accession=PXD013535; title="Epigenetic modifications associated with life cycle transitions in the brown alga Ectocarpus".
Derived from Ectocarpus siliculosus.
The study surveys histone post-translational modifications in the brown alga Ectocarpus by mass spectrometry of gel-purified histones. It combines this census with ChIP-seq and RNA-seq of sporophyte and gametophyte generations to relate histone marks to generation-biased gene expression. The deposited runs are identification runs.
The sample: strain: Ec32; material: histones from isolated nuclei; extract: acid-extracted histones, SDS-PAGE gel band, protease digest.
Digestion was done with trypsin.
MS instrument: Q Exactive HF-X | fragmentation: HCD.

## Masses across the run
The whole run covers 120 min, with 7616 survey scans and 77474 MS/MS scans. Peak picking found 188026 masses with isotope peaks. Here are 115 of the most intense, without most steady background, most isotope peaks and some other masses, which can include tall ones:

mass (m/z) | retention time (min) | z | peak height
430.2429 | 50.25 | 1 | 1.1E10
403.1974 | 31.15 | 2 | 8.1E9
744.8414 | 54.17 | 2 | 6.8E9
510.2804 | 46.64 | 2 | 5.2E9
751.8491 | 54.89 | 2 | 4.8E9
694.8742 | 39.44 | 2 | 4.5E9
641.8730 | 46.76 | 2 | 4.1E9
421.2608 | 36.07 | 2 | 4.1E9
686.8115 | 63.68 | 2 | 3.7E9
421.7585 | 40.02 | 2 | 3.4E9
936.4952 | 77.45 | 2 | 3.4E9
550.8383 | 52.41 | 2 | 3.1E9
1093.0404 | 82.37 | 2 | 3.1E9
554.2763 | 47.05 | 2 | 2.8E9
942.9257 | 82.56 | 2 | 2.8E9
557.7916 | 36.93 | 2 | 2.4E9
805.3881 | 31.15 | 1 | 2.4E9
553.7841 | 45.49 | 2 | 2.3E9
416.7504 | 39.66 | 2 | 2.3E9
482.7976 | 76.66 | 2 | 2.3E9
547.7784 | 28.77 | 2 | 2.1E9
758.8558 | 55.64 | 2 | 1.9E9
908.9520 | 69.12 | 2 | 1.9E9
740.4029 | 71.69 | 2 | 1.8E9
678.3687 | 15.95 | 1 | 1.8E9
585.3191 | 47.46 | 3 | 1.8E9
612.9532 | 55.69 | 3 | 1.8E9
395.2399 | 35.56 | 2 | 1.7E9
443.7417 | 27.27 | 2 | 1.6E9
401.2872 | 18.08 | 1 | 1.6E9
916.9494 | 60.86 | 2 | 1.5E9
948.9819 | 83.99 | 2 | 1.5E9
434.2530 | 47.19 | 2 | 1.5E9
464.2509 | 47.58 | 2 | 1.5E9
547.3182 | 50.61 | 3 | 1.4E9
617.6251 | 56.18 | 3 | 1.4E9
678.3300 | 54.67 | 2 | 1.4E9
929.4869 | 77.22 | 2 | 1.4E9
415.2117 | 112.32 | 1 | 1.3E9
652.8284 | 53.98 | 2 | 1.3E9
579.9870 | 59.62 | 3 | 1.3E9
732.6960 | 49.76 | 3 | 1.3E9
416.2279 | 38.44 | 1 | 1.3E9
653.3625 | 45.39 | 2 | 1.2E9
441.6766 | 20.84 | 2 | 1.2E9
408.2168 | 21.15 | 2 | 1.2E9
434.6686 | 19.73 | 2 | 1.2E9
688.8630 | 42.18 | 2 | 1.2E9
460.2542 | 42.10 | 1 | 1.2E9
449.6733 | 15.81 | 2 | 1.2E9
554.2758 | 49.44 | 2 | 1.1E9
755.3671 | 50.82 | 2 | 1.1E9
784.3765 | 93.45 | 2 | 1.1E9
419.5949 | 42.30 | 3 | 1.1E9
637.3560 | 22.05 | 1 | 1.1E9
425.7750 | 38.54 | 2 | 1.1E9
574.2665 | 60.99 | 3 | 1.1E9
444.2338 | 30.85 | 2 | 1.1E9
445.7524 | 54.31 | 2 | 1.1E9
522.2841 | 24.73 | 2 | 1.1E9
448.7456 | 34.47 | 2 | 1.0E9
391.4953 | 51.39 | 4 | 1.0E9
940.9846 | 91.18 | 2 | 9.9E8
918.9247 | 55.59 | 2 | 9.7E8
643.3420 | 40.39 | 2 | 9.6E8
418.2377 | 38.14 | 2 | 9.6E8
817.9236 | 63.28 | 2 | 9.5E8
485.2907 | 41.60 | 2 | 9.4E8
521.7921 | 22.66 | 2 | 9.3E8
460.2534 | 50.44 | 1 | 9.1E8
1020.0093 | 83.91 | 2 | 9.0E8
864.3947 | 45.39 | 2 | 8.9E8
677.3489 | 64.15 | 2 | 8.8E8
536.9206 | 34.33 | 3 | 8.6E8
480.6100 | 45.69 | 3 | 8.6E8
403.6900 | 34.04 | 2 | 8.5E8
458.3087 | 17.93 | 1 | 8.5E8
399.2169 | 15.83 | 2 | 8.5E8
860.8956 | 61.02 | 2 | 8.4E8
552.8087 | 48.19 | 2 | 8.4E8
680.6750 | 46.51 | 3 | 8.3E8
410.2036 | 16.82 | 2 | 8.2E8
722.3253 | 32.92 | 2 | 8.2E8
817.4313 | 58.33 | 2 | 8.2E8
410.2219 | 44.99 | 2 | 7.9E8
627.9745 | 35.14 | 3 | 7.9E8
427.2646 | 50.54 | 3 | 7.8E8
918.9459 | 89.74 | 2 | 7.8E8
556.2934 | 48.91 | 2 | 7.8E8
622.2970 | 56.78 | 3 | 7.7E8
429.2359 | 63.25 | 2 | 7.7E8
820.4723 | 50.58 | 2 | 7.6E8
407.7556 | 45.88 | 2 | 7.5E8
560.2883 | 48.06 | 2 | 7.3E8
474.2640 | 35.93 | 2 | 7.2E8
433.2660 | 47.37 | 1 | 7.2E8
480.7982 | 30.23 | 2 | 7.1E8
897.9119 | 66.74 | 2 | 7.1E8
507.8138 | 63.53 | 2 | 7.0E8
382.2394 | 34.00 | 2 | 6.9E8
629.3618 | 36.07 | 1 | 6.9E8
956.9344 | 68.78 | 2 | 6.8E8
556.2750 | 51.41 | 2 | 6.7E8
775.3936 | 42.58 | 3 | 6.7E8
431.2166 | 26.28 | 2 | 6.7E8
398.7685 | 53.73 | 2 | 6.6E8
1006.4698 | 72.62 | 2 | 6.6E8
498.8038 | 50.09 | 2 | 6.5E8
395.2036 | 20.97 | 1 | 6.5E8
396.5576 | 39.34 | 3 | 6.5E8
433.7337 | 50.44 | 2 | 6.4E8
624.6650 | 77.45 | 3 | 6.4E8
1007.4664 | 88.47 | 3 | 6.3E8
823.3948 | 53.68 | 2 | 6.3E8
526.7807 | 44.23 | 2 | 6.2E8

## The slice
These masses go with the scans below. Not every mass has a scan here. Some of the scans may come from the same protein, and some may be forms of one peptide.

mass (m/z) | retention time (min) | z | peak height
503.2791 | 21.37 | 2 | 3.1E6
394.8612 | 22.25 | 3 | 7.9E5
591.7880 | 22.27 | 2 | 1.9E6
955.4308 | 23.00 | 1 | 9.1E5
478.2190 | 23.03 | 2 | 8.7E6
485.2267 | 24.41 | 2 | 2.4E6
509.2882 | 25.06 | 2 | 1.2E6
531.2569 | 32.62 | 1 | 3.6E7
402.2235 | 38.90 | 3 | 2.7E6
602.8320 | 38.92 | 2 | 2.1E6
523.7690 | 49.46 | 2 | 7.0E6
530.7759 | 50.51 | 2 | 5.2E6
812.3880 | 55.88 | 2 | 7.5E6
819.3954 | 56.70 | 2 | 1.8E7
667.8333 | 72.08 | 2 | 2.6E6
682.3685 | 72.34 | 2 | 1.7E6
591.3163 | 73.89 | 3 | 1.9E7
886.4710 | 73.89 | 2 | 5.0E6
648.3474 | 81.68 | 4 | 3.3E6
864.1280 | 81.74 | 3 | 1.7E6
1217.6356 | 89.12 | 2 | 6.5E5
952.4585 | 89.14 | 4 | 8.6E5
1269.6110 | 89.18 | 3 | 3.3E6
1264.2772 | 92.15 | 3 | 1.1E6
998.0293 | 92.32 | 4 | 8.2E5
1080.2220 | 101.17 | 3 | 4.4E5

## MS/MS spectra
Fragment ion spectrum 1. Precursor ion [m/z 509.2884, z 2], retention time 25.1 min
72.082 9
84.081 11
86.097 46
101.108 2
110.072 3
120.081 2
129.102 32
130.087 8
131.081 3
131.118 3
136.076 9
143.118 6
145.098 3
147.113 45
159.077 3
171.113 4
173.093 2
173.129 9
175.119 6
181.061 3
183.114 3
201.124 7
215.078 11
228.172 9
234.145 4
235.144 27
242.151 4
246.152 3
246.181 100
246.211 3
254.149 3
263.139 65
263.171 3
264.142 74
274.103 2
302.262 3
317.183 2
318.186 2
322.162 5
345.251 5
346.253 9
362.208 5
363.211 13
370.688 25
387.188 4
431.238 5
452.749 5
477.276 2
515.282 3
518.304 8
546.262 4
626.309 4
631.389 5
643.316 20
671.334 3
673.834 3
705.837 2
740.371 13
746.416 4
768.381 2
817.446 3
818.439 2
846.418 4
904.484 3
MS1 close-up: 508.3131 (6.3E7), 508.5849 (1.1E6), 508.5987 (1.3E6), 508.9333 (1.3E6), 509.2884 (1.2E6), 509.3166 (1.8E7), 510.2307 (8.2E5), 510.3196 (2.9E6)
Matches: {"LSADISAGRK": "near certain"}
Source protein: Tail specific protease domain-containing protein (Esi_0036_0062, D8LLB8)
Assigned peaks: 84.08 (immonium K-NH3) | 86.10 (immonium L/I) | 101.11 (immonium K) | 129.10 (y1-H2O+) | 130.09 (y1-NH3+) | 147.11 (y1+) | 173.13 (a2+) | 183.11 (b2-H2O+) | 201.12 (b2+) | 254.15 (b3-H2O+) | 274.10 (int(SAD)) | 387.19 (b4+) | 452.75 (y9++) | 518.30 (y5+) | 631.39 (y6+) | 746.42 (y7+) | 817.45 (y8+) | 904.48 (y9+)

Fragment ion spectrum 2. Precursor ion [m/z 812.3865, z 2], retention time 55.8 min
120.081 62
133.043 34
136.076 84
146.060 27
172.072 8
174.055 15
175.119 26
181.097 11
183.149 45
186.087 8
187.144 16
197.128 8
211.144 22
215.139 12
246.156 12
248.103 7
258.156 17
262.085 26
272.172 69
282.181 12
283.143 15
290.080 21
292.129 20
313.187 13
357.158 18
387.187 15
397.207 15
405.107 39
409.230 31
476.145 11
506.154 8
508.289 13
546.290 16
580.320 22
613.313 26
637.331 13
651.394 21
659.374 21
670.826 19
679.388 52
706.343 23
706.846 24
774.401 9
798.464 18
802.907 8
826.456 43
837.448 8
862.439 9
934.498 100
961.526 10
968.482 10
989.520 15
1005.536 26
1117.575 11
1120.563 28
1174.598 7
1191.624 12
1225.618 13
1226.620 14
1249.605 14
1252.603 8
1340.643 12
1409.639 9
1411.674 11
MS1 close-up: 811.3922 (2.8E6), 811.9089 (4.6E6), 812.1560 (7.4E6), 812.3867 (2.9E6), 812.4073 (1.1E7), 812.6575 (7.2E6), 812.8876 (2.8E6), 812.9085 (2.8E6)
Matches: {"LTC[Carbamidomethyl]EDAPSIEYVAR": "near certain"}
Source protein: Proteasome subunit alpha type (Esi_0003_0161, D7FW08)
Assigned peaks: 133.04 (immonium C(cam)) | 136.08 (immonium Y) | 175.12 (y1+) | 187.14 (a2+) | 197.13 (b2-H2O+) | 215.14 (b2+) | 246.16 (y2+) | 357.16 (b3-H2O+) | 405.11 (int(C[Carbamidomethyl]ED)) | 476.15 (int(C[Carbamidomethyl]EDA)) | 506.15 (int(TC[Carbamidomethyl]ED)) | 508.29 (y4+) | 637.33 (y5+) | 837.45 (y7+) | 934.50 (y8+) | 1005.54 (y9+) | 1120.56 (y10+) | 1249.61 (y11+) | 1409.64 (y12+)

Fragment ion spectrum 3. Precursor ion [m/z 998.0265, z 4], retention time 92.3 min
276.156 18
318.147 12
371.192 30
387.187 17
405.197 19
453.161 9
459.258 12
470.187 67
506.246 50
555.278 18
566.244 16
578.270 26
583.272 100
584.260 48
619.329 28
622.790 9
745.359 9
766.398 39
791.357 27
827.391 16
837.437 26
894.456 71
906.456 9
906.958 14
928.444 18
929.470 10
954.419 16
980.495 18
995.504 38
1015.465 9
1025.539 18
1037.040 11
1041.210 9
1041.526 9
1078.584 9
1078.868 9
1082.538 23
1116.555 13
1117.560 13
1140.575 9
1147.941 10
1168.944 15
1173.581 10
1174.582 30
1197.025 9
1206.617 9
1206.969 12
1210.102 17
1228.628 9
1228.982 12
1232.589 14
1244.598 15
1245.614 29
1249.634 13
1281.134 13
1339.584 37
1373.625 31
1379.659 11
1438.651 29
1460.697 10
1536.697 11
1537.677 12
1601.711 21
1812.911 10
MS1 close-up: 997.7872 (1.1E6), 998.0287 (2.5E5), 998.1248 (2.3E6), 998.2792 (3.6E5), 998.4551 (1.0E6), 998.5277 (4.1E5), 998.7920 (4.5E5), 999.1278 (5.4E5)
Matches: unidentified

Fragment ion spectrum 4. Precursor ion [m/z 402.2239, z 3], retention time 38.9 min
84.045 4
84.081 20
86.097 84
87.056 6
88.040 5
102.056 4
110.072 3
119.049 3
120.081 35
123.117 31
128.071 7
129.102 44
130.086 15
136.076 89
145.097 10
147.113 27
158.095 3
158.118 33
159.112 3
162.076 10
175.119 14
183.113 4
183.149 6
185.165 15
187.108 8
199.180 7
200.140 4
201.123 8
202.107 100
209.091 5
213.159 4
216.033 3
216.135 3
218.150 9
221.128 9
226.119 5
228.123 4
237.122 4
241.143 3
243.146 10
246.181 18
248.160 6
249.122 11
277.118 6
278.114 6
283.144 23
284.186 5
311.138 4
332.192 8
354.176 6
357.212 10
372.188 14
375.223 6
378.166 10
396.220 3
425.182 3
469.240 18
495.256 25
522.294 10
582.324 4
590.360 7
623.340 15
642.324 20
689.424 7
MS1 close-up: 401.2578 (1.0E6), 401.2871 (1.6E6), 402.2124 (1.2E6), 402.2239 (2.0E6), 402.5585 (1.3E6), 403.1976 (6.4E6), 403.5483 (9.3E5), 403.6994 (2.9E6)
Matches: {"NKEPLTFEVK": "near certain"}
Source protein: peptidylprolyl isomerase (Esi_0125_0019, D7FIZ9)
Assigned peaks: 84.05 (immonium E-H2O) | 84.08 (immonium K-NH3) | 86.10 (immonium L/I) | 87.06 (a1+) | 102.06 (immonium E) | 120.08 (immonium F) | 129.10 (y1-H2O+) | 130.09 (y1-NH3+) | 147.11 (y1+) | 226.12 (b2-NH3+) | 243.15 (b2+) | 246.18 (y2+) | 354.18 (b3-H2O+) | 357.21 (y3-H2O+) | 372.19 (b3+) | 375.22 (y3+) | 378.17 (int(TFE)) | 396.22 (parent-H2O+++) | 469.24 (b4+) | 522.29 (y4+) | 582.32 (b5+) | 623.34 (y5+)

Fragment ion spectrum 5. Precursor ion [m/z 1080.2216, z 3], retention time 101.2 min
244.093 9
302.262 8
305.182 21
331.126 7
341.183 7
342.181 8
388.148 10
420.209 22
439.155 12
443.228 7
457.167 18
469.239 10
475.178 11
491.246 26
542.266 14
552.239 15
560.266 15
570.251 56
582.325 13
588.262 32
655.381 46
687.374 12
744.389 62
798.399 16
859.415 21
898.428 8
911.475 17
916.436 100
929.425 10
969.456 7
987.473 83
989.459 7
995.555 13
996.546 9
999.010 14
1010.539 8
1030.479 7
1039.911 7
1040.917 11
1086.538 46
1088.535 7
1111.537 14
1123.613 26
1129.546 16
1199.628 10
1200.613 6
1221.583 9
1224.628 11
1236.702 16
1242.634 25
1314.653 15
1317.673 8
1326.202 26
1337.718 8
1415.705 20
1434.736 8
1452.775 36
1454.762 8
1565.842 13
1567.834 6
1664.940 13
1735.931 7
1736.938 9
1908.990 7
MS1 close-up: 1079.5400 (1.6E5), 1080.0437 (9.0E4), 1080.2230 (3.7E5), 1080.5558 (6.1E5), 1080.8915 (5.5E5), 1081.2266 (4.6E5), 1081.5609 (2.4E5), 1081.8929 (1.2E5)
Matches: {"SGGEGSIPPFTVLPSGVQITDIVAGDGPVADTGK": "near certain"}
Source protein: peptidylprolyl isomerase (Esi_0125_0019, D7FIZ9)
Assigned peaks: 244.09 (int(GGE)) | 305.18 (y3+) | 331.13 (b4+) | 341.18 (int(PSGV)) | 342.18 (int(PPF)) | 388.15 (b5+) | 420.21 (y4+) | 443.23 (int(PPFT)) | 457.17 (b6-H2O+) | 469.24 (int(PSGVQ)) | 475.18 (b6+) | 491.25 (y5+) | 560.27 (a7+) | 570.25 (b7-H2O+) | 582.33 (int(PSGVQI)) | 588.26 (b7+) | 655.38 (int(PPFTVL)) | 687.37 (y7+) | 744.39 (y8+) | 859.42 (y9+) | 898.43 (y10-H2O+) | 916.44 (y10+) | 929.43 (b10+) | 969.46 (y11-H2O+) | 987.47 (y11+) | 999.01 (y21++) | 1030.48 (b11+) | 1086.54 (y12+) | 1111.54 (b12-H2O+) | 1129.55 (b12+) | 1199.63 (y13+) | 1224.63 (b13-H2O+) | 1242.63 (b13+) | 1314.65 (y14+) | 1317.67 (y27-NH3++) | 1326.20 (y27++) | 1415.71 (y15+) | 1454.76 (y30++)

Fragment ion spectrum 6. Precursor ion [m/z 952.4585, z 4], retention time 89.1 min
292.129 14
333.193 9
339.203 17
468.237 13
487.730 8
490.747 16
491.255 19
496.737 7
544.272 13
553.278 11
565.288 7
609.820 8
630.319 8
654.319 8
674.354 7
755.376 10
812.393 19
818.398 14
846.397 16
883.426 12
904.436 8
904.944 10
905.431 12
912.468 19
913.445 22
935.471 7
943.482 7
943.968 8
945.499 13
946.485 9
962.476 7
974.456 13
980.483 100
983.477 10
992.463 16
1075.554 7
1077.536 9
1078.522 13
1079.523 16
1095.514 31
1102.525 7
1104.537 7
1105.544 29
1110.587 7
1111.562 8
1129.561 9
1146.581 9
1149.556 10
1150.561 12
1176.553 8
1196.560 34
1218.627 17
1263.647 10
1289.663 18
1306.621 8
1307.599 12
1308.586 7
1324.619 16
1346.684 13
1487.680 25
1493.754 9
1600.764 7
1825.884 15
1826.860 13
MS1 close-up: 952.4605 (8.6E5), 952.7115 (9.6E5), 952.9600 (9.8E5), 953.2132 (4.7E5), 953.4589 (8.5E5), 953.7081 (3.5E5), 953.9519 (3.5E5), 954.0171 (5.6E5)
Matches: {"GGM[Oxidation]RPFGVSSILAGFSQDGTPQIYQTDPAGTYSAWK": "near certain"}
Source protein: Proteasome subunit alpha type (Esi_0003_0161, D7FW08)
Assigned peaks: 292.13 (int(YQ)) | 333.19 (y2+) | 339.20 (int(PQI)) | 487.73 (b10-H2O++) | 490.75 (y9++) | 491.26 (y4+) | 496.74 (b10++) | 544.27 (b11-H2O++) | 553.28 (b11++) | 609.82 (b12++) | 654.32 (y5+) | 755.38 (y6+) | 812.39 (y7+) | 818.40 (b8+) | 883.43 (y8+) | 904.44 (y16-H2O++) | 904.94 (y16-H2O++ isotope) | 905.43 (b9+) | 913.45 (y16++) | 962.48 (y9-H2O+) | 974.46 (b10-H2O+) | 980.48 (y9+) | 983.48 (y18-H2O++) | 992.46 (b10+) | 1095.51 (y10+) | 1105.54 (b11+) | 1196.56 (y11+) | 1218.63 (b12+) | 1289.66 (b13+) | 1306.62 (y12-H2O+) | 1307.60 (y12-NH3+) | 1324.62 (y12+) | 1346.68 (b14+) | 1487.68 (y13+) | 1493.75 (b15+) | 1600.76 (y14+) | 1825.88 (y16+)

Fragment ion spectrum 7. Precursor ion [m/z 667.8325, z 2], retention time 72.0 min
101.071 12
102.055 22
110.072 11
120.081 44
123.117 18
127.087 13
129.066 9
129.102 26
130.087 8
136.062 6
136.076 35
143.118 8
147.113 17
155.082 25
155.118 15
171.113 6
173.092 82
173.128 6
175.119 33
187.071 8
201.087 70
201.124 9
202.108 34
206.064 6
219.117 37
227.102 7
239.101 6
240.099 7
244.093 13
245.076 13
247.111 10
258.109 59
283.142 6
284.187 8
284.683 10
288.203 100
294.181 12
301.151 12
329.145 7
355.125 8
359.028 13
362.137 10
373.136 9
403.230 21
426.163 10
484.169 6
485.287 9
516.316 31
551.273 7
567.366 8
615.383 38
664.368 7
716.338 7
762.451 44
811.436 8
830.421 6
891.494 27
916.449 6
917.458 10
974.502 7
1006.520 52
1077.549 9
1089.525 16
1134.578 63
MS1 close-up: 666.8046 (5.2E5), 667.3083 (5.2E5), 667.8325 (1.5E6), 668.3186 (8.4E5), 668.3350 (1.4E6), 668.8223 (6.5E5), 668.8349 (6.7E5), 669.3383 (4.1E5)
Matches: {"AEGADEFVLDLR": "near certain"}
Source protein: Tail specific protease domain-containing protein (Esi_0036_0062, D8LLB8)
Assigned peaks: 101.07 (int(GA-CO)) | 102.06 (immonium E) | 120.08 (immonium F) | 129.07 (int(GA)) | 173.09 (a2+) | 175.12 (y1+) | 187.07 (int(EG)) | 201.09 (b2+) | 240.10 (b3-H2O+) | 244.09 (int(GAD)) | 245.08 (int(DE)) | 258.11 (b3+) | 288.20 (y2+) | 301.15 (a4+) | 329.15 (b4+) | 373.14 (int(EGAD)) | 403.23 (y3+) | 426.16 (b5-H2O+) | 516.32 (y4+) | 615.38 (y5+) | 762.45 (y6+) | 891.49 (y7+) | 1006.52 (y8+) | 1077.55 (y9+) | 1134.58 (y10+)
Likely also present: M[Oxidation]VDYFLQEFK, charge 2, m/z 668.32; its peaks: 147.11 (y1+) | 247.11 (b2+) | 294.18 (y2+) | 362.14 (b3+) | 664.37 (y5+) | 811.44 (y6+) | 974.50 (y7+) | 1089.53 (y8+)

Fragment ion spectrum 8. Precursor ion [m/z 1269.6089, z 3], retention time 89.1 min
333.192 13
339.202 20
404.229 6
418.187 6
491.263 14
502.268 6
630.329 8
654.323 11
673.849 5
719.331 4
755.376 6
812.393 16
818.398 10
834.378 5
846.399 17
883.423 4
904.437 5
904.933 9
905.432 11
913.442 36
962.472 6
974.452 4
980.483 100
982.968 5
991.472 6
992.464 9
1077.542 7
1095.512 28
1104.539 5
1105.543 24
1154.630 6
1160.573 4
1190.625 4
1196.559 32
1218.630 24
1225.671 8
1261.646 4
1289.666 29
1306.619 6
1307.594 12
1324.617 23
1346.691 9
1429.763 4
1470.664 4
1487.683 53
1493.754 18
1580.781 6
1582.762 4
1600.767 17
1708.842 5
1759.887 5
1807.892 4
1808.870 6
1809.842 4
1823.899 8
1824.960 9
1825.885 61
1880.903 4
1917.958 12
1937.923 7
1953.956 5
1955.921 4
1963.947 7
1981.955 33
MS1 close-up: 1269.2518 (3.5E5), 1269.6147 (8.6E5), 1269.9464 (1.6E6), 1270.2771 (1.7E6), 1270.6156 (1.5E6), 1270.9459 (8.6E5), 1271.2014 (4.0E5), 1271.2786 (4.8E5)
The same neutral mass as scan 6, at another charge and at about the same time. The peaks in common include scan 6's y9+, y10+, y11+, y12+, y13+, y14+, y16+ and y16++.
Matches: {"GGM[Oxidation]RPFGVSSILAGFSQDGTPQIYQTDPAGTYSAWK": "near certain"}
Source protein: Proteasome subunit alpha type (Esi_0003_0161, D7FW08)
Assigned peaks: 333.19 (y2+) | 339.20 (int(PQI)) | 404.23 (y3+) | 418.19 (b4+) | 491.26 (y4+) | 502.27 (int(PQIY)) | 630.33 (int(PQIYQ)) | 654.32 (y5+) | 673.85 (b14++) | 719.33 (b7+) | 755.38 (y6+) | 812.39 (y7+) | 818.40 (b8+) | 883.42 (y8+) | 904.44 (y16-H2O++) | 904.93 (y16-NH3++) | 905.43 (b9+) | 913.44 (y16++) | 962.47 (y9-H2O+) | 974.45 (b10-H2O+) | 980.48 (y9+) | 982.97 (b20-NH3++) | 991.47 (b20++) | 992.46 (b10+) | 1095.51 (y10+) | 1105.54 (b11+) | 1154.63 (b12-CH4SO+) | 1160.57 (b23++) | 1196.56 (y11+) | 1218.63 (b12+) | 1225.67 (b13-CH4SO+) | 1289.67 (b13+) | 1306.62 (y12-H2O+) | 1307.59 (y12-NH3+) | 1324.62 (y12+) | 1346.69 (b14+) | 1429.76 (b15-CH4SO+) | 1470.66 (y13-NH3+) | 1487.68 (y13+) | 1493.75 (b15+) | 1580.78 (b16+) | 1582.76 (y14-H2O+) | 1600.77 (y14+) | 1708.84 (b17+) | 1759.89 (b18-CH4SO+) | 1808.87 (y16-NH3+) | 1825.89 (y16+) | 1880.90 (b19+) | 1917.96 (b20-CH4SO+) | 1953.96 (a20+) | 1963.95 (b20-H2O+) | 1981.96 (b20+)

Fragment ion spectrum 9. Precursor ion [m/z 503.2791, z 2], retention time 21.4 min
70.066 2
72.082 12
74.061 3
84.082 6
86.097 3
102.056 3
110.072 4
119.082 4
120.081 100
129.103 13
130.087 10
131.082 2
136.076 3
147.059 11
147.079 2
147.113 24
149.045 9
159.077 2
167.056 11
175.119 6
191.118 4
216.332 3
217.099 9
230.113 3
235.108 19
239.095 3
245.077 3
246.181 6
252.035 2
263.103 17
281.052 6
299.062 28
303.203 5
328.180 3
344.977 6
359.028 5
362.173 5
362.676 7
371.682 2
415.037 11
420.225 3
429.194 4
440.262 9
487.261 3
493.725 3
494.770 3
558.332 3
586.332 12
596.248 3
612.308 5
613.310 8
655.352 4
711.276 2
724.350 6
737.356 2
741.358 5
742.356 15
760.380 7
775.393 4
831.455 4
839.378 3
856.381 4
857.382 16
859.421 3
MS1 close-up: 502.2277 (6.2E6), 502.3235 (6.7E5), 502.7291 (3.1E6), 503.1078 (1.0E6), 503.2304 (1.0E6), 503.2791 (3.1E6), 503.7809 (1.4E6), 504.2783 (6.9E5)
Matches: {"RGSSVVC[Propionamide]VK": "very likely"}
Source protein: Proteasome subunit alpha type (Esi_0003_0161, D7FW08)
Assigned peaks: 72.08 (immonium V) | 84.08 (immonium K-NH3) | 129.10 (y1-H2O+) | 130.09 (y1-NH3+) | 147.11 (y1+) | 246.18 (y2+) | 420.23 (y3+) | 487.26 (b5+) | 494.77 (parent-NH3++) | 558.33 (a6+) | 586.33 (b6+) | 760.38 (b7+)

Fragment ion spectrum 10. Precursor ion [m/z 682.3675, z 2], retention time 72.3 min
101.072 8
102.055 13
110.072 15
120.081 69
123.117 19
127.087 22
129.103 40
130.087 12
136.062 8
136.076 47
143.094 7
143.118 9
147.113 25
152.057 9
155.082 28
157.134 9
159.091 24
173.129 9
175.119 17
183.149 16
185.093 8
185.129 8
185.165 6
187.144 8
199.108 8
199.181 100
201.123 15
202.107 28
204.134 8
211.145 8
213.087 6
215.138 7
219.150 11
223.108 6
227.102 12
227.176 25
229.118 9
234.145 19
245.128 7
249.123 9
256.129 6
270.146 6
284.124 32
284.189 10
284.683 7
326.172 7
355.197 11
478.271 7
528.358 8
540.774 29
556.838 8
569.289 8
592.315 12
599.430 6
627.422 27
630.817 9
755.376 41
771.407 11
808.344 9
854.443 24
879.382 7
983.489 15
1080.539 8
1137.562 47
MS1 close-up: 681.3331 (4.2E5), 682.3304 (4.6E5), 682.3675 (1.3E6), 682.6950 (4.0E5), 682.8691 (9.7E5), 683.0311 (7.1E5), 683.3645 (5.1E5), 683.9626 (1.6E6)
Matches: {"LIGPEVYNMLSK": "near certain"}
Source protein: Tail specific protease domain-containing protein (Esi_0036_0062, D8LLB8)
Assigned peaks: 102.06 (immonium E) | 129.10 (y1-H2O+) | 130.09 (y1-NH3+) | 136.08 (immonium Y) | 147.11 (y1+) | 199.18 (a2+) | 227.18 (b2+) | 234.15 (y2+) | 284.12 (int(GPE)) | 326.17 (int(PEV)) | 478.27 (y4+) | 540.77 (y9++) | 569.29 (y10++) | 592.32 (y5+) | 755.38 (y6+) | 854.44 (y7+) | 983.49 (y8+) | 1080.54 (y9+) | 1137.56 (y10+)

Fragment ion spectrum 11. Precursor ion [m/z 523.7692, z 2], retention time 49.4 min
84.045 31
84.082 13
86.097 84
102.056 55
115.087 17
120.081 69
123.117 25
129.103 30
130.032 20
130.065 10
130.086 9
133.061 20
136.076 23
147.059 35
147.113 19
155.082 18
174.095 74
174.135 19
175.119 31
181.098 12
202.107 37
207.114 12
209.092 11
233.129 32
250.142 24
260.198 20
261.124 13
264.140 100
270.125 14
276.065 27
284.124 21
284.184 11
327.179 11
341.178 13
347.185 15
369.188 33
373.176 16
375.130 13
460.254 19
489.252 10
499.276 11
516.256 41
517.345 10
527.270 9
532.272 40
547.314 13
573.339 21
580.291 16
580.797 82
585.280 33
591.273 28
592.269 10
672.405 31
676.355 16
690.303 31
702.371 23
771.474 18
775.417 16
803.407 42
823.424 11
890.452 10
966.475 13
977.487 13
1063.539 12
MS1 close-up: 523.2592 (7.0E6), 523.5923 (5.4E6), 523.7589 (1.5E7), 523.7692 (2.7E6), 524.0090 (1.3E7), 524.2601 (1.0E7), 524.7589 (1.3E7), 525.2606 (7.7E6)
Matches: {"DC[Carbamidomethyl]VVLGVER": "near certain"}
Source protein: Proteasome subunit alpha type (Esi_0003_0161, D7FW08)
Assigned peaks: 84.05 (immonium E-H2O) | 86.10 (immonium L/I) | 102.06 (immonium E) | 175.12 (y1+) | 276.07 (b2+) | 375.13 (b3+) | 460.25 (y4+) | 573.34 (y5+) | 672.41 (y6+) | 771.47 (y7+)

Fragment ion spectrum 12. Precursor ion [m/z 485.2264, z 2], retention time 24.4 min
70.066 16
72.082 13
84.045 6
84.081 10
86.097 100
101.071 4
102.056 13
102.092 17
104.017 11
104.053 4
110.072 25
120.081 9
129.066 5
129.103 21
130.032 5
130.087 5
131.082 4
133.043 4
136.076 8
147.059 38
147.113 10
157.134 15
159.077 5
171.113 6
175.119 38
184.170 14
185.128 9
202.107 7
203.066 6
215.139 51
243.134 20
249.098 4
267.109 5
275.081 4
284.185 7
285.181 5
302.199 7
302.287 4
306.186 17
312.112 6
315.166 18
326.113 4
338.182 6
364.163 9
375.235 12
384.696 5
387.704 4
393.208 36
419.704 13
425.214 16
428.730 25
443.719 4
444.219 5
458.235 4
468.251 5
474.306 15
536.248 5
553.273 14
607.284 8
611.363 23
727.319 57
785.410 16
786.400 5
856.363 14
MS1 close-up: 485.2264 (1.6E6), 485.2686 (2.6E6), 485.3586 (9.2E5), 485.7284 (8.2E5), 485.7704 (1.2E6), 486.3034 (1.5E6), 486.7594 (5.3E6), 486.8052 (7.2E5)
Matches: {"LEC[Propionamide]QSYR": "very likely"}
Source protein: Proteasome subunit alpha type (Esi_0003_0161, D7FW08)
Assigned peaks: 84.05 (immonium E-H2O) | 86.10 (immonium L/I) | 101.07 (immonium Q) | 102.06 (immonium E) | 136.08 (immonium Y) | 175.12 (y1+) | 215.14 (a2+) | 243.13 (b2+) | 338.18 (y2+) | 364.16 (y5++) | 425.21 (y3+) | 536.25 (y4-NH3+) | 553.27 (y4+) | 727.32 (y5+) | 856.36 (y6+)

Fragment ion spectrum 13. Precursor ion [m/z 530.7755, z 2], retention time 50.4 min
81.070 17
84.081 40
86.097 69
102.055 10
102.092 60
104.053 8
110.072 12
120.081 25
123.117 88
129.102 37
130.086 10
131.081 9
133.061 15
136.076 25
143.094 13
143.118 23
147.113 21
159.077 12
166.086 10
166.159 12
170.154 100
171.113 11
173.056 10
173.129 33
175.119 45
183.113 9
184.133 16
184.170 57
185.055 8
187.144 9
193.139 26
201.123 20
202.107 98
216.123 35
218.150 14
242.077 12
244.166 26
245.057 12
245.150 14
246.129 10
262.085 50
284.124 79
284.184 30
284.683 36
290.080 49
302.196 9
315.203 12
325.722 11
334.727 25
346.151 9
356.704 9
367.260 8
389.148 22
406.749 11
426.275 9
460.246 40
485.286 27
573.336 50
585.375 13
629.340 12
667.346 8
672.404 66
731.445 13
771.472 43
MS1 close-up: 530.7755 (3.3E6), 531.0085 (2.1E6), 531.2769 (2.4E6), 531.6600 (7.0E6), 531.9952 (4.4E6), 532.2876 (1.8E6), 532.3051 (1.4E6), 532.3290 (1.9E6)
Matches: no confident match

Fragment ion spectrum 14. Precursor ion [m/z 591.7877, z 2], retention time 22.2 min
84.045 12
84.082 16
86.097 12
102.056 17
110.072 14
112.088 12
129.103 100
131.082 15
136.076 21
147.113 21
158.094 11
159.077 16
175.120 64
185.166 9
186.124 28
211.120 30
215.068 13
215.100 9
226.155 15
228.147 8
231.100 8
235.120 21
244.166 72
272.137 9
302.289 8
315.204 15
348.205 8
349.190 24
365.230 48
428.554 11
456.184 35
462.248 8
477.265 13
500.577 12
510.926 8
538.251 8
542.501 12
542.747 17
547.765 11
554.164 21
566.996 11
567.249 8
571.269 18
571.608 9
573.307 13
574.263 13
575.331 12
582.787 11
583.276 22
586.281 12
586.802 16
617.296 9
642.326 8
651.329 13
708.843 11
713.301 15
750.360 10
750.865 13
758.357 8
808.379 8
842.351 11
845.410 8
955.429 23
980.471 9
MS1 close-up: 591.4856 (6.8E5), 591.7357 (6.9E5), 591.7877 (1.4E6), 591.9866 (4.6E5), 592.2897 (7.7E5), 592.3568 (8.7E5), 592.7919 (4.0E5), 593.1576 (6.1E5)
Matches: {"ARLEC[Carbamidomethyl]QSYR": "near certain"}
Source protein: Proteasome subunit alpha type (Esi_0003_0161, D7FW08)
Assigned peaks: 84.05 (immonium E-H2O) | 86.10 (immonium L/I) | 102.06 (immonium E) | 112.09 (immonium R-NH3) | 136.08 (immonium Y) | 158.09 (y1-NH3+) | 175.12 (y1+) | 211.12 (b2-NH3+) | 228.15 (b2+) | 547.77 (y8-NH3++) | 582.79 (parent-H2O++) | 583.28 (parent-NH3++) | 713.30 (y5+) | 758.36 (b6+) | 842.35 (y6+) | 845.41 (b7+) | 955.43 (y7+)

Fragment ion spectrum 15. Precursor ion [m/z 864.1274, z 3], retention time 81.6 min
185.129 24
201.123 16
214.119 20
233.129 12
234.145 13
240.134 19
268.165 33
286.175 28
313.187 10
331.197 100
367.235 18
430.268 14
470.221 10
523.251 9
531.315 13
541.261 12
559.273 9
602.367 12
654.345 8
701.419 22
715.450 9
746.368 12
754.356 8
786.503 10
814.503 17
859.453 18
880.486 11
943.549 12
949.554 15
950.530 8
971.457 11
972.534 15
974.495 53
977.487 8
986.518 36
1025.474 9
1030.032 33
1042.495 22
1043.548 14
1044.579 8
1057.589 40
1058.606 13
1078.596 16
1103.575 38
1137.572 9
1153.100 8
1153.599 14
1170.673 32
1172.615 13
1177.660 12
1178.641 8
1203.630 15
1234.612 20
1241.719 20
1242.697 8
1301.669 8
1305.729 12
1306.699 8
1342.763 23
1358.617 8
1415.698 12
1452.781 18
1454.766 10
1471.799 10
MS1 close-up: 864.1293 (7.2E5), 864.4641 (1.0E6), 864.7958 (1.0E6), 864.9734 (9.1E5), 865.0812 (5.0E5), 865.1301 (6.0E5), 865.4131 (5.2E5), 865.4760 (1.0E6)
Matches: {"AITVFSPDGHLFQVEYAIEAVKR": "near certain"}
Source protein: Proteasome subunit alpha type (Esi_0003_0161, D7FW08)
Assigned peaks: 185.13 (b2+) | 268.17 (b3-H2O+) | 286.18 (b3+) | 367.24 (b4-H2O+) | 602.37 (y5+) | 715.45 (y6+) | 880.49 (y15++) | 949.55 (y8+) | 986.52 (y17++) | 1030.03 (y18++) | 1078.60 (y9+) | 1103.58 (y19++) | 1153.10 (y20++) | 1153.60 (y20++ isotope) | 1177.66 (y10+) | 1203.63 (y21++) | 1305.73 (y11+) | 1452.78 (y12+)

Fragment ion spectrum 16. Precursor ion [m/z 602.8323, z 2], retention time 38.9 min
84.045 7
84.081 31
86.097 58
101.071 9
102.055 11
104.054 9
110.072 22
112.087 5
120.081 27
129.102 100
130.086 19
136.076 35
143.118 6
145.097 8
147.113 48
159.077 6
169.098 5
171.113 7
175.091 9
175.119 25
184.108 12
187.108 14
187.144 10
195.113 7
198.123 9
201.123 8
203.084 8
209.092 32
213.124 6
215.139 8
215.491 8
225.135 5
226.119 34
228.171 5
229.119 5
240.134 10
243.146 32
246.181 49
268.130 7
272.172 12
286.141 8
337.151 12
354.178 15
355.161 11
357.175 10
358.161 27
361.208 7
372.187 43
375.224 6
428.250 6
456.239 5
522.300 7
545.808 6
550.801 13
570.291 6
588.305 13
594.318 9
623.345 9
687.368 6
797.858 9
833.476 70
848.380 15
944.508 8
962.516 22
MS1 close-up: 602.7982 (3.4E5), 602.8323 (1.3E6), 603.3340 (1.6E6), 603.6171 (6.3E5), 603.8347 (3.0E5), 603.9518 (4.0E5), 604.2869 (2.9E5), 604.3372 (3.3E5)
Same neutral mass as scan 4, in a different charge state and at about the same time. Shared peaks include that scan's b2+, b3+, y1+, y2+, y3+ and y5+.
Matches: {"NKEPLTFEVK": "near certain"}
Source protein: peptidylprolyl isomerase (Esi_0125_0019, D7FIZ9)
Assigned peaks: 84.05 (immonium E-H2O) | 84.08 (immonium K-NH3) | 86.10 (immonium L/I) | 102.06 (immonium E) | 120.08 (immonium F) | 129.10 (y1-H2O+) | 130.09 (y1-NH3+) | 147.11 (y1+) | 187.14 (int(LT-CO)) | 201.12 (int(EV-CO)) | 215.14 (int(LT)) | 225.14 (b2-H2O+) | 226.12 (b2-NH3+) | 228.17 (y2-H2O+) | 229.12 (int(EV)) | 243.15 (b2+) | 246.18 (y2+) | 354.18 (b3-H2O+) | 355.16 (b3-NH3+) | 372.19 (b3+) | 375.22 (y3+) | 545.81 (y9++) | 588.31 (int(PLTFE)) | 594.32 (parent-NH3++) | 623.35 (y5+) | 687.37 (int(PLTFEV)) | 833.48 (y7+) | 944.51 (y8-H2O+) | 962.52 (y8+)

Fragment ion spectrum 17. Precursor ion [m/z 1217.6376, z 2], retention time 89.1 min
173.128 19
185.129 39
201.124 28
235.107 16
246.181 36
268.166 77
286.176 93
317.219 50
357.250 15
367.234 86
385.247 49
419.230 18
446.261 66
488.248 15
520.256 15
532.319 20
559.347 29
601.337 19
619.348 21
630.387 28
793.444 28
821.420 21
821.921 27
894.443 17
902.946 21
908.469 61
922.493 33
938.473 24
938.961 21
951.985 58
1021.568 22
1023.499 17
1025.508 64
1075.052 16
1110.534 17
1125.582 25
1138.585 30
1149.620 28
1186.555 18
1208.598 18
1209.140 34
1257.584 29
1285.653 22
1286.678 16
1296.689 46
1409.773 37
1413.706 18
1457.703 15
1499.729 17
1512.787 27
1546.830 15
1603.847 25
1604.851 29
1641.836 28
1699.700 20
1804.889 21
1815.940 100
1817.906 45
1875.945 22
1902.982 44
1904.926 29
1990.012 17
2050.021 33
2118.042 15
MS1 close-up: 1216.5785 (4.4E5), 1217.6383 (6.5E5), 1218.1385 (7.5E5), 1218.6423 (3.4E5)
Against scan 15, this peptide measures about 156.10 Da lighter. The peaks in common include that scan's b2+ and b3+. Shifted by that mass: scan 15's y5+ to 446.26 (y4+ here), y6+ to 559.35 (y5+ here), y8+ to 793.44 (y7+ here), y9+ to 922.49 (y8+ here), y10+ to 1021.57 (y9+ here).
Matches: {"AITVFSPDGHLFQVEYAIEAVK": "near certain"}
Source protein: Proteasome subunit alpha type (Esi_0003_0161, D7FW08)
Assigned peaks: 173.13 (int(TV-CO)) | 185.13 (b2+) | 201.12 (int(TV)) | 235.11 (int(FS)) | 246.18 (y2+) | 268.17 (b3-H2O+) | 286.18 (b3+) | 317.22 (y3+) | 357.25 (a4+) | 367.23 (b4-H2O+) | 385.25 (b4+) | 446.26 (y4+) | 520.26 (int(PDGHL)) | 532.32 (b5+) | 559.35 (y5+) | 601.34 (b6-H2O+) | 619.35 (b6+) | 630.39 (y6+) | 793.44 (y7+) | 821.42 (b15++) | 821.92 (b15++ isotope) | 894.44 (b16-NH3++) | 902.95 (b16++) | 908.47 (y16++) | 922.49 (y8+) | 938.47 (b17++) | 951.99 (y17++) | 1021.57 (y9+) | 1025.51 (b10+) | 1075.05 (y19++) | 1125.58 (y20++) | 1138.59 (b11+) | 1149.62 (y10+) | 1209.14 (parent-NH3++) | 1285.65 (b12+) | 1296.69 (y11+) | 1409.77 (y12+) | 1413.71 (b13+) | 1512.79 (b14+) | 1546.83 (y13+) | 1603.85 (y14+) | 1604.85 (y14+ isotope) | 1641.84 (b15+) | 1804.89 (b16+) | 1815.94 (y16+) | 1875.95 (b17+) | 1902.98 (y17+) | 2050.02 (y18+) | 2118.04 (b19+)

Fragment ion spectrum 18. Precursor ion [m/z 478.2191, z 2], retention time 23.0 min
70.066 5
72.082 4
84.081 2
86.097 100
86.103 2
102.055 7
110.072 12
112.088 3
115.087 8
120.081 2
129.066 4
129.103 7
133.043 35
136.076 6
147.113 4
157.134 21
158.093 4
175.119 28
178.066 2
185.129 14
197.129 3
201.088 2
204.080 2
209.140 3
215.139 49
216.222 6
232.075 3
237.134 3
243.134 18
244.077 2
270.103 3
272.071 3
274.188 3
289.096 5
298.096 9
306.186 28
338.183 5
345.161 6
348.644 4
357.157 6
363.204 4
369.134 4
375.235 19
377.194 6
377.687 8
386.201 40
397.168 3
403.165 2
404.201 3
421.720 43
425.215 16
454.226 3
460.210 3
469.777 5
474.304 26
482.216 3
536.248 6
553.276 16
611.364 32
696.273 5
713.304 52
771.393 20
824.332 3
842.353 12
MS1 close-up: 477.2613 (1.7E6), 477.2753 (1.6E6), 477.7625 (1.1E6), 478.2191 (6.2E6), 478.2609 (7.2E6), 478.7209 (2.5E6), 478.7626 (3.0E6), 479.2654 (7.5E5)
Compared with scan 12, this peptide measures about 14.01 Da lighter. The peaks in common include scan 12's b2+, y1+, y2+, y3+ and y4+. Moved by the same mass, divided by the ion's charge: scan 12's y5+ to 713.30, y5++ to 357.16, y6+ to 842.35.
Matches: {"LEC[Carbamidomethyl]QSYR": "near certain"}
Source protein: Proteasome subunit alpha type (Esi_0003_0161, D7FW08)
Assigned peaks: 86.10 (immonium L/I) | 102.06 (immonium E) | 112.09 (immonium R-NH3) | 133.04 (immonium C(cam)) | 136.08 (immonium Y) | 158.09 (y1-NH3+) | 175.12 (y1+) | 215.14 (a2+) | 243.13 (b2+) | 289.10 (int(C[Carbamidomethyl]Q)) | 338.18 (y2+) | 348.64 (y5-NH3++) | 357.16 (y5++) | 403.17 (b3+) | 425.22 (y3+) | 536.25 (y4-NH3+) | 553.28 (y4+) | 696.27 (y5-NH3+) | 713.30 (y5+) | 824.33 (y6-H2O+) | 842.35 (y6+)
Likely also present: IAC[Carbamidomethyl]HVTVR, charge 2, m/z 478.26; its peaks: 185.13 (b2+) | 274.19 (y2+) | 345.16 (b3+) | 375.24 (y3+) | 474.30 (y4+) | 482.22 (b4+) | 611.36 (y5+) | 771.39 (y6+)

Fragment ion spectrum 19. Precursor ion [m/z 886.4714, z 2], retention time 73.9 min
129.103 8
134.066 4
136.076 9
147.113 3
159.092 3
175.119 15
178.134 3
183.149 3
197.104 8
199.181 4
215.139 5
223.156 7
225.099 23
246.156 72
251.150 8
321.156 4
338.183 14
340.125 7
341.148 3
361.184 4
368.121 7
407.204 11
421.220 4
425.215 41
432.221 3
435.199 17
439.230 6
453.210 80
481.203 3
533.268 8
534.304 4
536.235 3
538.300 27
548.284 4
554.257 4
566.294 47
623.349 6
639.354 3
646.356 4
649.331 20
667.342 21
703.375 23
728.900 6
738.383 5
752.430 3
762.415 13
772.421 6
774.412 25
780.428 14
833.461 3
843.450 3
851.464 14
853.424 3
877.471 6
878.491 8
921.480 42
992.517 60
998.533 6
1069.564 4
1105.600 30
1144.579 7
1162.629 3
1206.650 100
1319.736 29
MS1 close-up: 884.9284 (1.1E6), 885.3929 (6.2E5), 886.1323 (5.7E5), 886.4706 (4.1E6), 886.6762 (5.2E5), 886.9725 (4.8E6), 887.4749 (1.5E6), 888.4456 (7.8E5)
Matches: {"IDSHITLAFAGLTADAR": "near certain"}
Source protein: Proteasome subunit alpha type (Esi_0003_0161, D7FW08)
Assigned peaks: 175.12 (y1+) | 197.10 (int(SH-CO)) | 215.14 (int(IT)) | 223.16 (int(HI-CO)) | 225.10 (int(SH)) | 246.16 (y2+) | 251.15 (int(HI)) | 338.18 (int(SHI)) | 340.13 (int(DSH)) | 361.18 (y3+) | 425.22 (a4+) | 432.22 (y4+) | 435.20 (b4-H2O+) | 439.23 (int(SHIT)) | 453.21 (b4+) | 533.27 (y5+) | 538.30 (a5+) | 548.28 (b5-H2O+) | 566.29 (b5+) | 646.36 (y6+) | 649.33 (b6-H2O+) | 667.34 (b6+) | 703.38 (y7+) | 728.90 (y14++) | 752.43 (a7+) | 762.42 (b7-H2O+) | 772.42 (y15++) | 774.41 (y8+) | 780.43 (b7+) | 851.46 (b8+) | 877.47 (parent-H2O++) | 921.48 (y9+) | 992.52 (y10+) | 998.53 (b9+) | 1069.56 (b10+) | 1105.60 (y11+) | 1206.65 (y12+) | 1319.74 (y13+)

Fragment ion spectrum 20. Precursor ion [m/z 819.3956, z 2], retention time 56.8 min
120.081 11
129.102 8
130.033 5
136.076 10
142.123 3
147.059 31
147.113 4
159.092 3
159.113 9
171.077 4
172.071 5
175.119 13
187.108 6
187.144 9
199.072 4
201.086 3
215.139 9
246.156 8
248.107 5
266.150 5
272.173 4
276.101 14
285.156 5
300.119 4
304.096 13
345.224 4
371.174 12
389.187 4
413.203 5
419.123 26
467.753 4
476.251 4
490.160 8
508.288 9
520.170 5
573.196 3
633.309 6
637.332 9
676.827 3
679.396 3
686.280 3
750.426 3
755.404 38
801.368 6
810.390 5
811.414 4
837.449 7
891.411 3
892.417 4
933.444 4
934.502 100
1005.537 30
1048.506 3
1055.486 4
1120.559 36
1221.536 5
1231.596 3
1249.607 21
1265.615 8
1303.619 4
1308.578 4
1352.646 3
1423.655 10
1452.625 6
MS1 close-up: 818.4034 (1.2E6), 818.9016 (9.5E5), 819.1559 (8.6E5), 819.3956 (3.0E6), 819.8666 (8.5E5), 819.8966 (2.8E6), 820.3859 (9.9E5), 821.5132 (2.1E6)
Compared with scan 2, this peptide measures about 14.02 Da heavier. The peaks in common include scan 2's y2+, y4+, y5+, y7+, y8+, y9+, y10+ and y11+. Moved by the same mass: that scan's y12+ to 1423.66.
Matches: {"LTC[Propionamide]EDAPSIEYVAR": "very likely"}
Source protein: Proteasome subunit alpha type (Esi_0003_0161, D7FW08)
Assigned peaks: 136.08 (immonium Y) | 175.12 (y1+) | 187.14 (a2+) | 215.14 (b2+) | 246.16 (y2+) | 248.11 (int(TC[Propionamide]-CO)) | 276.10 (int(TC[Propionamide])) | 304.10 (int(C[Propionamide]E)) | 345.22 (y3+) | 371.17 (b3-H2O+) | 389.19 (b3+) | 419.12 (int(C[Propionamide]ED)) | 467.75 (y8++) | 490.16 (int(C[Propionamide]EDA)) | 508.29 (y4+) | 520.17 (int(TC[Propionamide]ED)) | 637.33 (y5+) | 686.28 (b6-H2O+) | 810.39 (parent-H2O++) | 837.45 (y7+) | 934.50 (y8+) | 1005.54 (y9+) | 1120.56 (y10+) | 1231.60 (y11-H2O+) | 1249.61 (y11+) | 1423.66 (y12+)

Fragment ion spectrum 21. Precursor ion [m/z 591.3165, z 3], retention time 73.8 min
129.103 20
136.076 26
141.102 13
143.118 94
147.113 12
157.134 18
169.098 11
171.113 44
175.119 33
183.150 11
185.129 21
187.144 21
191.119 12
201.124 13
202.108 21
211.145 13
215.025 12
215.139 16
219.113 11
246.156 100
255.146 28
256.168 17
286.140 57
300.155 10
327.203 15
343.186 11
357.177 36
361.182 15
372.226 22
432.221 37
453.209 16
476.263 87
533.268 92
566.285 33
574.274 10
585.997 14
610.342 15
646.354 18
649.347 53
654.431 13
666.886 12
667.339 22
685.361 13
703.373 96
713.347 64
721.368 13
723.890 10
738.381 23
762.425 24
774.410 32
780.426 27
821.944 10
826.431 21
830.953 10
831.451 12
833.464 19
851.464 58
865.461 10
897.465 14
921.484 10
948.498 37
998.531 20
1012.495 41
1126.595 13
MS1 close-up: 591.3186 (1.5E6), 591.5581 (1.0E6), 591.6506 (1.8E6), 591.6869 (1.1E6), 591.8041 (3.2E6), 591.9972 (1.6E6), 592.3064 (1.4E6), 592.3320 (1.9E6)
Same neutral mass as scan 19, at another charge and at about the same time. The peaks in common include that scan's y2+, y3+, y4+, y5+, y6+, y7+, y8+ and y9+.
Matches: {"IDSHITLAFAGLTADAR": "near certain"}
Source protein: Proteasome subunit alpha type (Esi_0003_0161, D7FW08)
Assigned peaks: 157.13 (int(LA-CO)) | 175.12 (y1+) | 185.13 (int(LA)) | 187.14 (int(IT-CO)) | 191.12 (int(AF-CO)) | 201.12 (a2+) | 215.14 (int(IT)) | 219.11 (int(AF)) | 246.16 (y2+) | 343.19 (y7-H2O++) | 361.18 (y3+) | 432.22 (y4+) | 453.21 (b4+) | 533.27 (y5+) | 646.35 (y6+) | 667.34 (b6+) | 685.36 (y7-H2O+) | 703.37 (y7+) | 762.43 (b7-H2O+) | 774.41 (y8+) | 780.43 (b7+) | 851.46 (b8+) | 921.48 (y9+) | 998.53 (b9+) | 1126.60 (b11+)
Likely also present: AVDAIFMM[Oxidation]LR, charge 2, m/z 591.80; its peaks: 171.11 (b2+) | 286.14 (b3+) | 357.18 (b4+) | 713.35 (y5+) | 826.43 (y6+) | 897.47 (y7+) | 1012.50 (y8+)

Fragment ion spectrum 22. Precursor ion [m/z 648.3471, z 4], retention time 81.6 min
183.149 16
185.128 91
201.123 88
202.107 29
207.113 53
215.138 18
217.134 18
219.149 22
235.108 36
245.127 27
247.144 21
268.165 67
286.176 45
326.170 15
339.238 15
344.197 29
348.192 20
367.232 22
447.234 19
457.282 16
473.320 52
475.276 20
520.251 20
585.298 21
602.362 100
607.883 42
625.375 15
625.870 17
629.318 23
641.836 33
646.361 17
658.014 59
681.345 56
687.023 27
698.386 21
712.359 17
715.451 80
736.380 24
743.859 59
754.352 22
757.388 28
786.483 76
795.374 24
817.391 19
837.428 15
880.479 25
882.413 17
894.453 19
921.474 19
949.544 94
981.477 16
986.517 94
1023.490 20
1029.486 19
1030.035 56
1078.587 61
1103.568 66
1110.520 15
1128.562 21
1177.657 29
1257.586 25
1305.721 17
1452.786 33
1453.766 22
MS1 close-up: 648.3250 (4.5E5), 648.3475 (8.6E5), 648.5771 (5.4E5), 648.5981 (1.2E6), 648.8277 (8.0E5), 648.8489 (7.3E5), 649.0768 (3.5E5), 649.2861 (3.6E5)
The same neutral mass as scan 15, in a different charge state and at about the same time. The peaks in common include that scan's y9+, y10+, y11+, y12+, y15++, y17++, y18++ and y19++.
Matches: {"AITVFSPDGHLFQVEYAIEAVKR": "near certain"}
Source protein: Proteasome subunit alpha type (Esi_0003_0161, D7FW08)
Assigned peaks: 185.13 (b2+) | 201.12 (int(TV)) | 207.11 (int(FS-CO)) | 215.14 (int(IT)) | 219.15 (int(VF-CO)) | 235.11 (int(FS)) | 247.14 (int(VF)) | 268.17 (b3-H2O+) | 286.18 (b3+) | 348.19 (int(TVF)) | 367.23 (b4-H2O+) | 473.32 (y4+) | 475.28 (y8++) | 520.25 (int(PDGHL)) | 602.36 (y5+) | 658.01 (y17+++) | 687.02 (y18+++) | 698.39 (b7-H2O+) | 715.45 (y6+) | 786.48 (y7+) | 880.48 (y15++) | 949.54 (y8+) | 986.52 (y17++) | 1030.04 (y18++) | 1078.59 (y9+) | 1103.57 (y19++) | 1177.66 (y10+) | 1305.72 (y11+) | 1452.79 (y12+)

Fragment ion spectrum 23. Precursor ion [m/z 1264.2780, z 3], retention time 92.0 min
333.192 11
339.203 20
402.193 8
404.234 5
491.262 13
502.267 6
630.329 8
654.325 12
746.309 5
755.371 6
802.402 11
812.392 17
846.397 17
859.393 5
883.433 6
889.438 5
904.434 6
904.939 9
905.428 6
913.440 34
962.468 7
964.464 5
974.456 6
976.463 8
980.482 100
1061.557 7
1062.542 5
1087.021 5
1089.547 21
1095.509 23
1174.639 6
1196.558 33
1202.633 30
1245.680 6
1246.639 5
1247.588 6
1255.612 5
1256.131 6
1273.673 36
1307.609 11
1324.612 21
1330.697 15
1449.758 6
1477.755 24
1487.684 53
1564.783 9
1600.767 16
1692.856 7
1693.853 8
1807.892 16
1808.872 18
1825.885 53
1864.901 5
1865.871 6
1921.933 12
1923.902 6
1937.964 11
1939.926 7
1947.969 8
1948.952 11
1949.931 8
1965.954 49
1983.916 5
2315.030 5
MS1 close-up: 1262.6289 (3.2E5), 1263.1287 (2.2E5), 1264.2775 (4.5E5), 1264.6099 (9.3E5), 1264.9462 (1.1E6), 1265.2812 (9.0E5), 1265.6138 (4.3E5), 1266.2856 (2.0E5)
Compared with scan 8, the neutral mass is about 15.99 Da lighter. The peaks in common include that scan's y9+, y10+, y11+, y12+, y13+, y14+, y16+ and y16++. Moved by the same mass: that scan's b4+ to 402.19, b8+ to 802.40, b9+ to 889.44, b10+ to 976.46, b11+ to 1089.55.
Matches: {"GGMRPFGVSSILAGFSQDGTPQIYQTDPAGTYSAWK": "near certain"}
Source protein: Proteasome subunit alpha type (Esi_0003_0161, D7FW08)
Assigned peaks: 333.19 (y2+) | 339.20 (int(PQI)) | 402.19 (b4+) | 404.23 (y3+) | 491.26 (y4+) | 502.27 (int(PQIY)) | 630.33 (int(PQIYQ)) | 654.33 (y5+) | 755.37 (y6+) | 802.40 (b8+) | 812.39 (y7+) | 883.43 (y8+) | 889.44 (b9+) | 904.43 (b18++) | 904.94 (y16-NH3++) | 913.44 (y16++) | 962.47 (y9-H2O+) | 976.46 (b10+) | 980.48 (y9+) | 1061.56 (a11+) | 1087.02 (b22-H2O++) | 1089.55 (b11+) | 1095.51 (y10+) | 1174.64 (a12+) | 1196.56 (y11+) | 1202.63 (b12+) | 1245.68 (a13+) | 1273.67 (b13+) | 1307.61 (y12-NH3+) | 1324.61 (y12+) | 1330.70 (b14+) | 1449.76 (a15+) | 1477.76 (b15+) | 1487.68 (y13+) | 1564.78 (b16+) | 1600.77 (y14+) | 1692.86 (b17+) | 1693.85 (b17+ isotope) | 1807.89 (b18+) | 1808.87 (y16-NH3+) | 1825.89 (y16+) | 1864.90 (b19+) | 1937.96 (a20+) | 1965.95 (b20+) | 1983.92 (y18+)

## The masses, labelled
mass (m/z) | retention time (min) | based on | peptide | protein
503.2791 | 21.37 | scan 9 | RGSSVVC[Propionamide]VK | Proteasome subunit alpha type (D7FW08)
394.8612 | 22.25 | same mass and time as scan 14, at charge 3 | ARLEC[Carbamidomethyl]QSYR | Proteasome subunit alpha type (D7FW08)
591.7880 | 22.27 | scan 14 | ARLEC[Carbamidomethyl]QSYR | Proteasome subunit alpha type (D7FW08)
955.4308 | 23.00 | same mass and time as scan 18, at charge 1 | LEC[Carbamidomethyl]QSYR | Proteasome subunit alpha type (D7FW08)
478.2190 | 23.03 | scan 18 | LEC[Carbamidomethyl]QSYR | Proteasome subunit alpha type (D7FW08)
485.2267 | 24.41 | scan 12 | LEC[Propionamide]QSYR | Proteasome subunit alpha type (D7FW08)
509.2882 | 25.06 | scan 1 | LSADISAGRK | Tail specific protease domain-containing protein (D8LLB8)
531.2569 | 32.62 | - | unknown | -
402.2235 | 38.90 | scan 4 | NKEPLTFEVK | peptidylprolyl isomerase (D7FIZ9)
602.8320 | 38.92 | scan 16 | NKEPLTFEVK | peptidylprolyl isomerase (D7FIZ9)
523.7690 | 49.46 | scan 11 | DC[Carbamidomethyl]VVLGVER | Proteasome subunit alpha type (D7FW08)
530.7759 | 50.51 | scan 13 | unknown | -
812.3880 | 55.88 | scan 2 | LTC[Carbamidomethyl]EDAPSIEYVAR | Proteasome subunit alpha type (D7FW08)
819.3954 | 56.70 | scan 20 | LTC[Propionamide]EDAPSIEYVAR | Proteasome subunit alpha type (D7FW08)
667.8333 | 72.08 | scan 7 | AEGADEFVLDLR | Tail specific protease domain-containing protein (D8LLB8)
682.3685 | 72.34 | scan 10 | LIGPEVYNMLSK | Tail specific protease domain-containing protein (D8LLB8)
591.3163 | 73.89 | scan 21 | IDSHITLAFAGLTADAR | Proteasome subunit alpha type (D7FW08)
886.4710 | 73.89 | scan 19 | IDSHITLAFAGLTADAR | Proteasome subunit alpha type (D7FW08)
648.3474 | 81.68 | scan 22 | AITVFSPDGHLFQVEYAIEAVKR | Proteasome subunit alpha type (D7FW08)
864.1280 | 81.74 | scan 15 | AITVFSPDGHLFQVEYAIEAVKR | Proteasome subunit alpha type (D7FW08)
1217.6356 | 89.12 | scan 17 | AITVFSPDGHLFQVEYAIEAVK | Proteasome subunit alpha type (D7FW08)
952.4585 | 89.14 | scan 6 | GGM[Oxidation]RPFGVSSILAGFSQDGTPQIYQTDPAGTYSAWK | Proteasome subunit alpha type (D7FW08)
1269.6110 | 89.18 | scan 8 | GGM[Oxidation]RPFGVSSILAGFSQDGTPQIYQTDPAGTYSAWK | Proteasome subunit alpha type (D7FW08)
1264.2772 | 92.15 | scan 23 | GGMRPFGVSSILAGFSQDGTPQIYQTDPAGTYSAWK | Proteasome subunit alpha type (D7FW08)
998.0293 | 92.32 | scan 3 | unknown | -
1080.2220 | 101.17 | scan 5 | SGGEGSIPPFTVLPSGVQITDIVAGDGPVADTGK | peptidylprolyl isomerase (D7FIZ9)

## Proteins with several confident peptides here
- Scans 1, 7 and 10: 3 peptides of Tail specific protease domain-containing protein (Esi_0036_0062, D8LLB8). These scans cover residues 1053-1062, 1082-1093 and 1228-1239 of its 1360 residues.
- Scans 2, 6, 8, 9, 11, 12, 14, 15, 17, 18, 19, 20, 21, 22 and 23: 9 peptides of Proteasome subunit alpha type (Esi_0003_0161, D7FW08). These scans cover residues 8-38, 41-49, 67-83, 89-111 and 124-159 of its 251 residues.
- Scans 4, 5 and 16: 2 peptides of peptidylprolyl isomerase (Esi_0125_0019, D7FIZ9). These scans cover residues 97-130 and 220-229 of its 234 residues.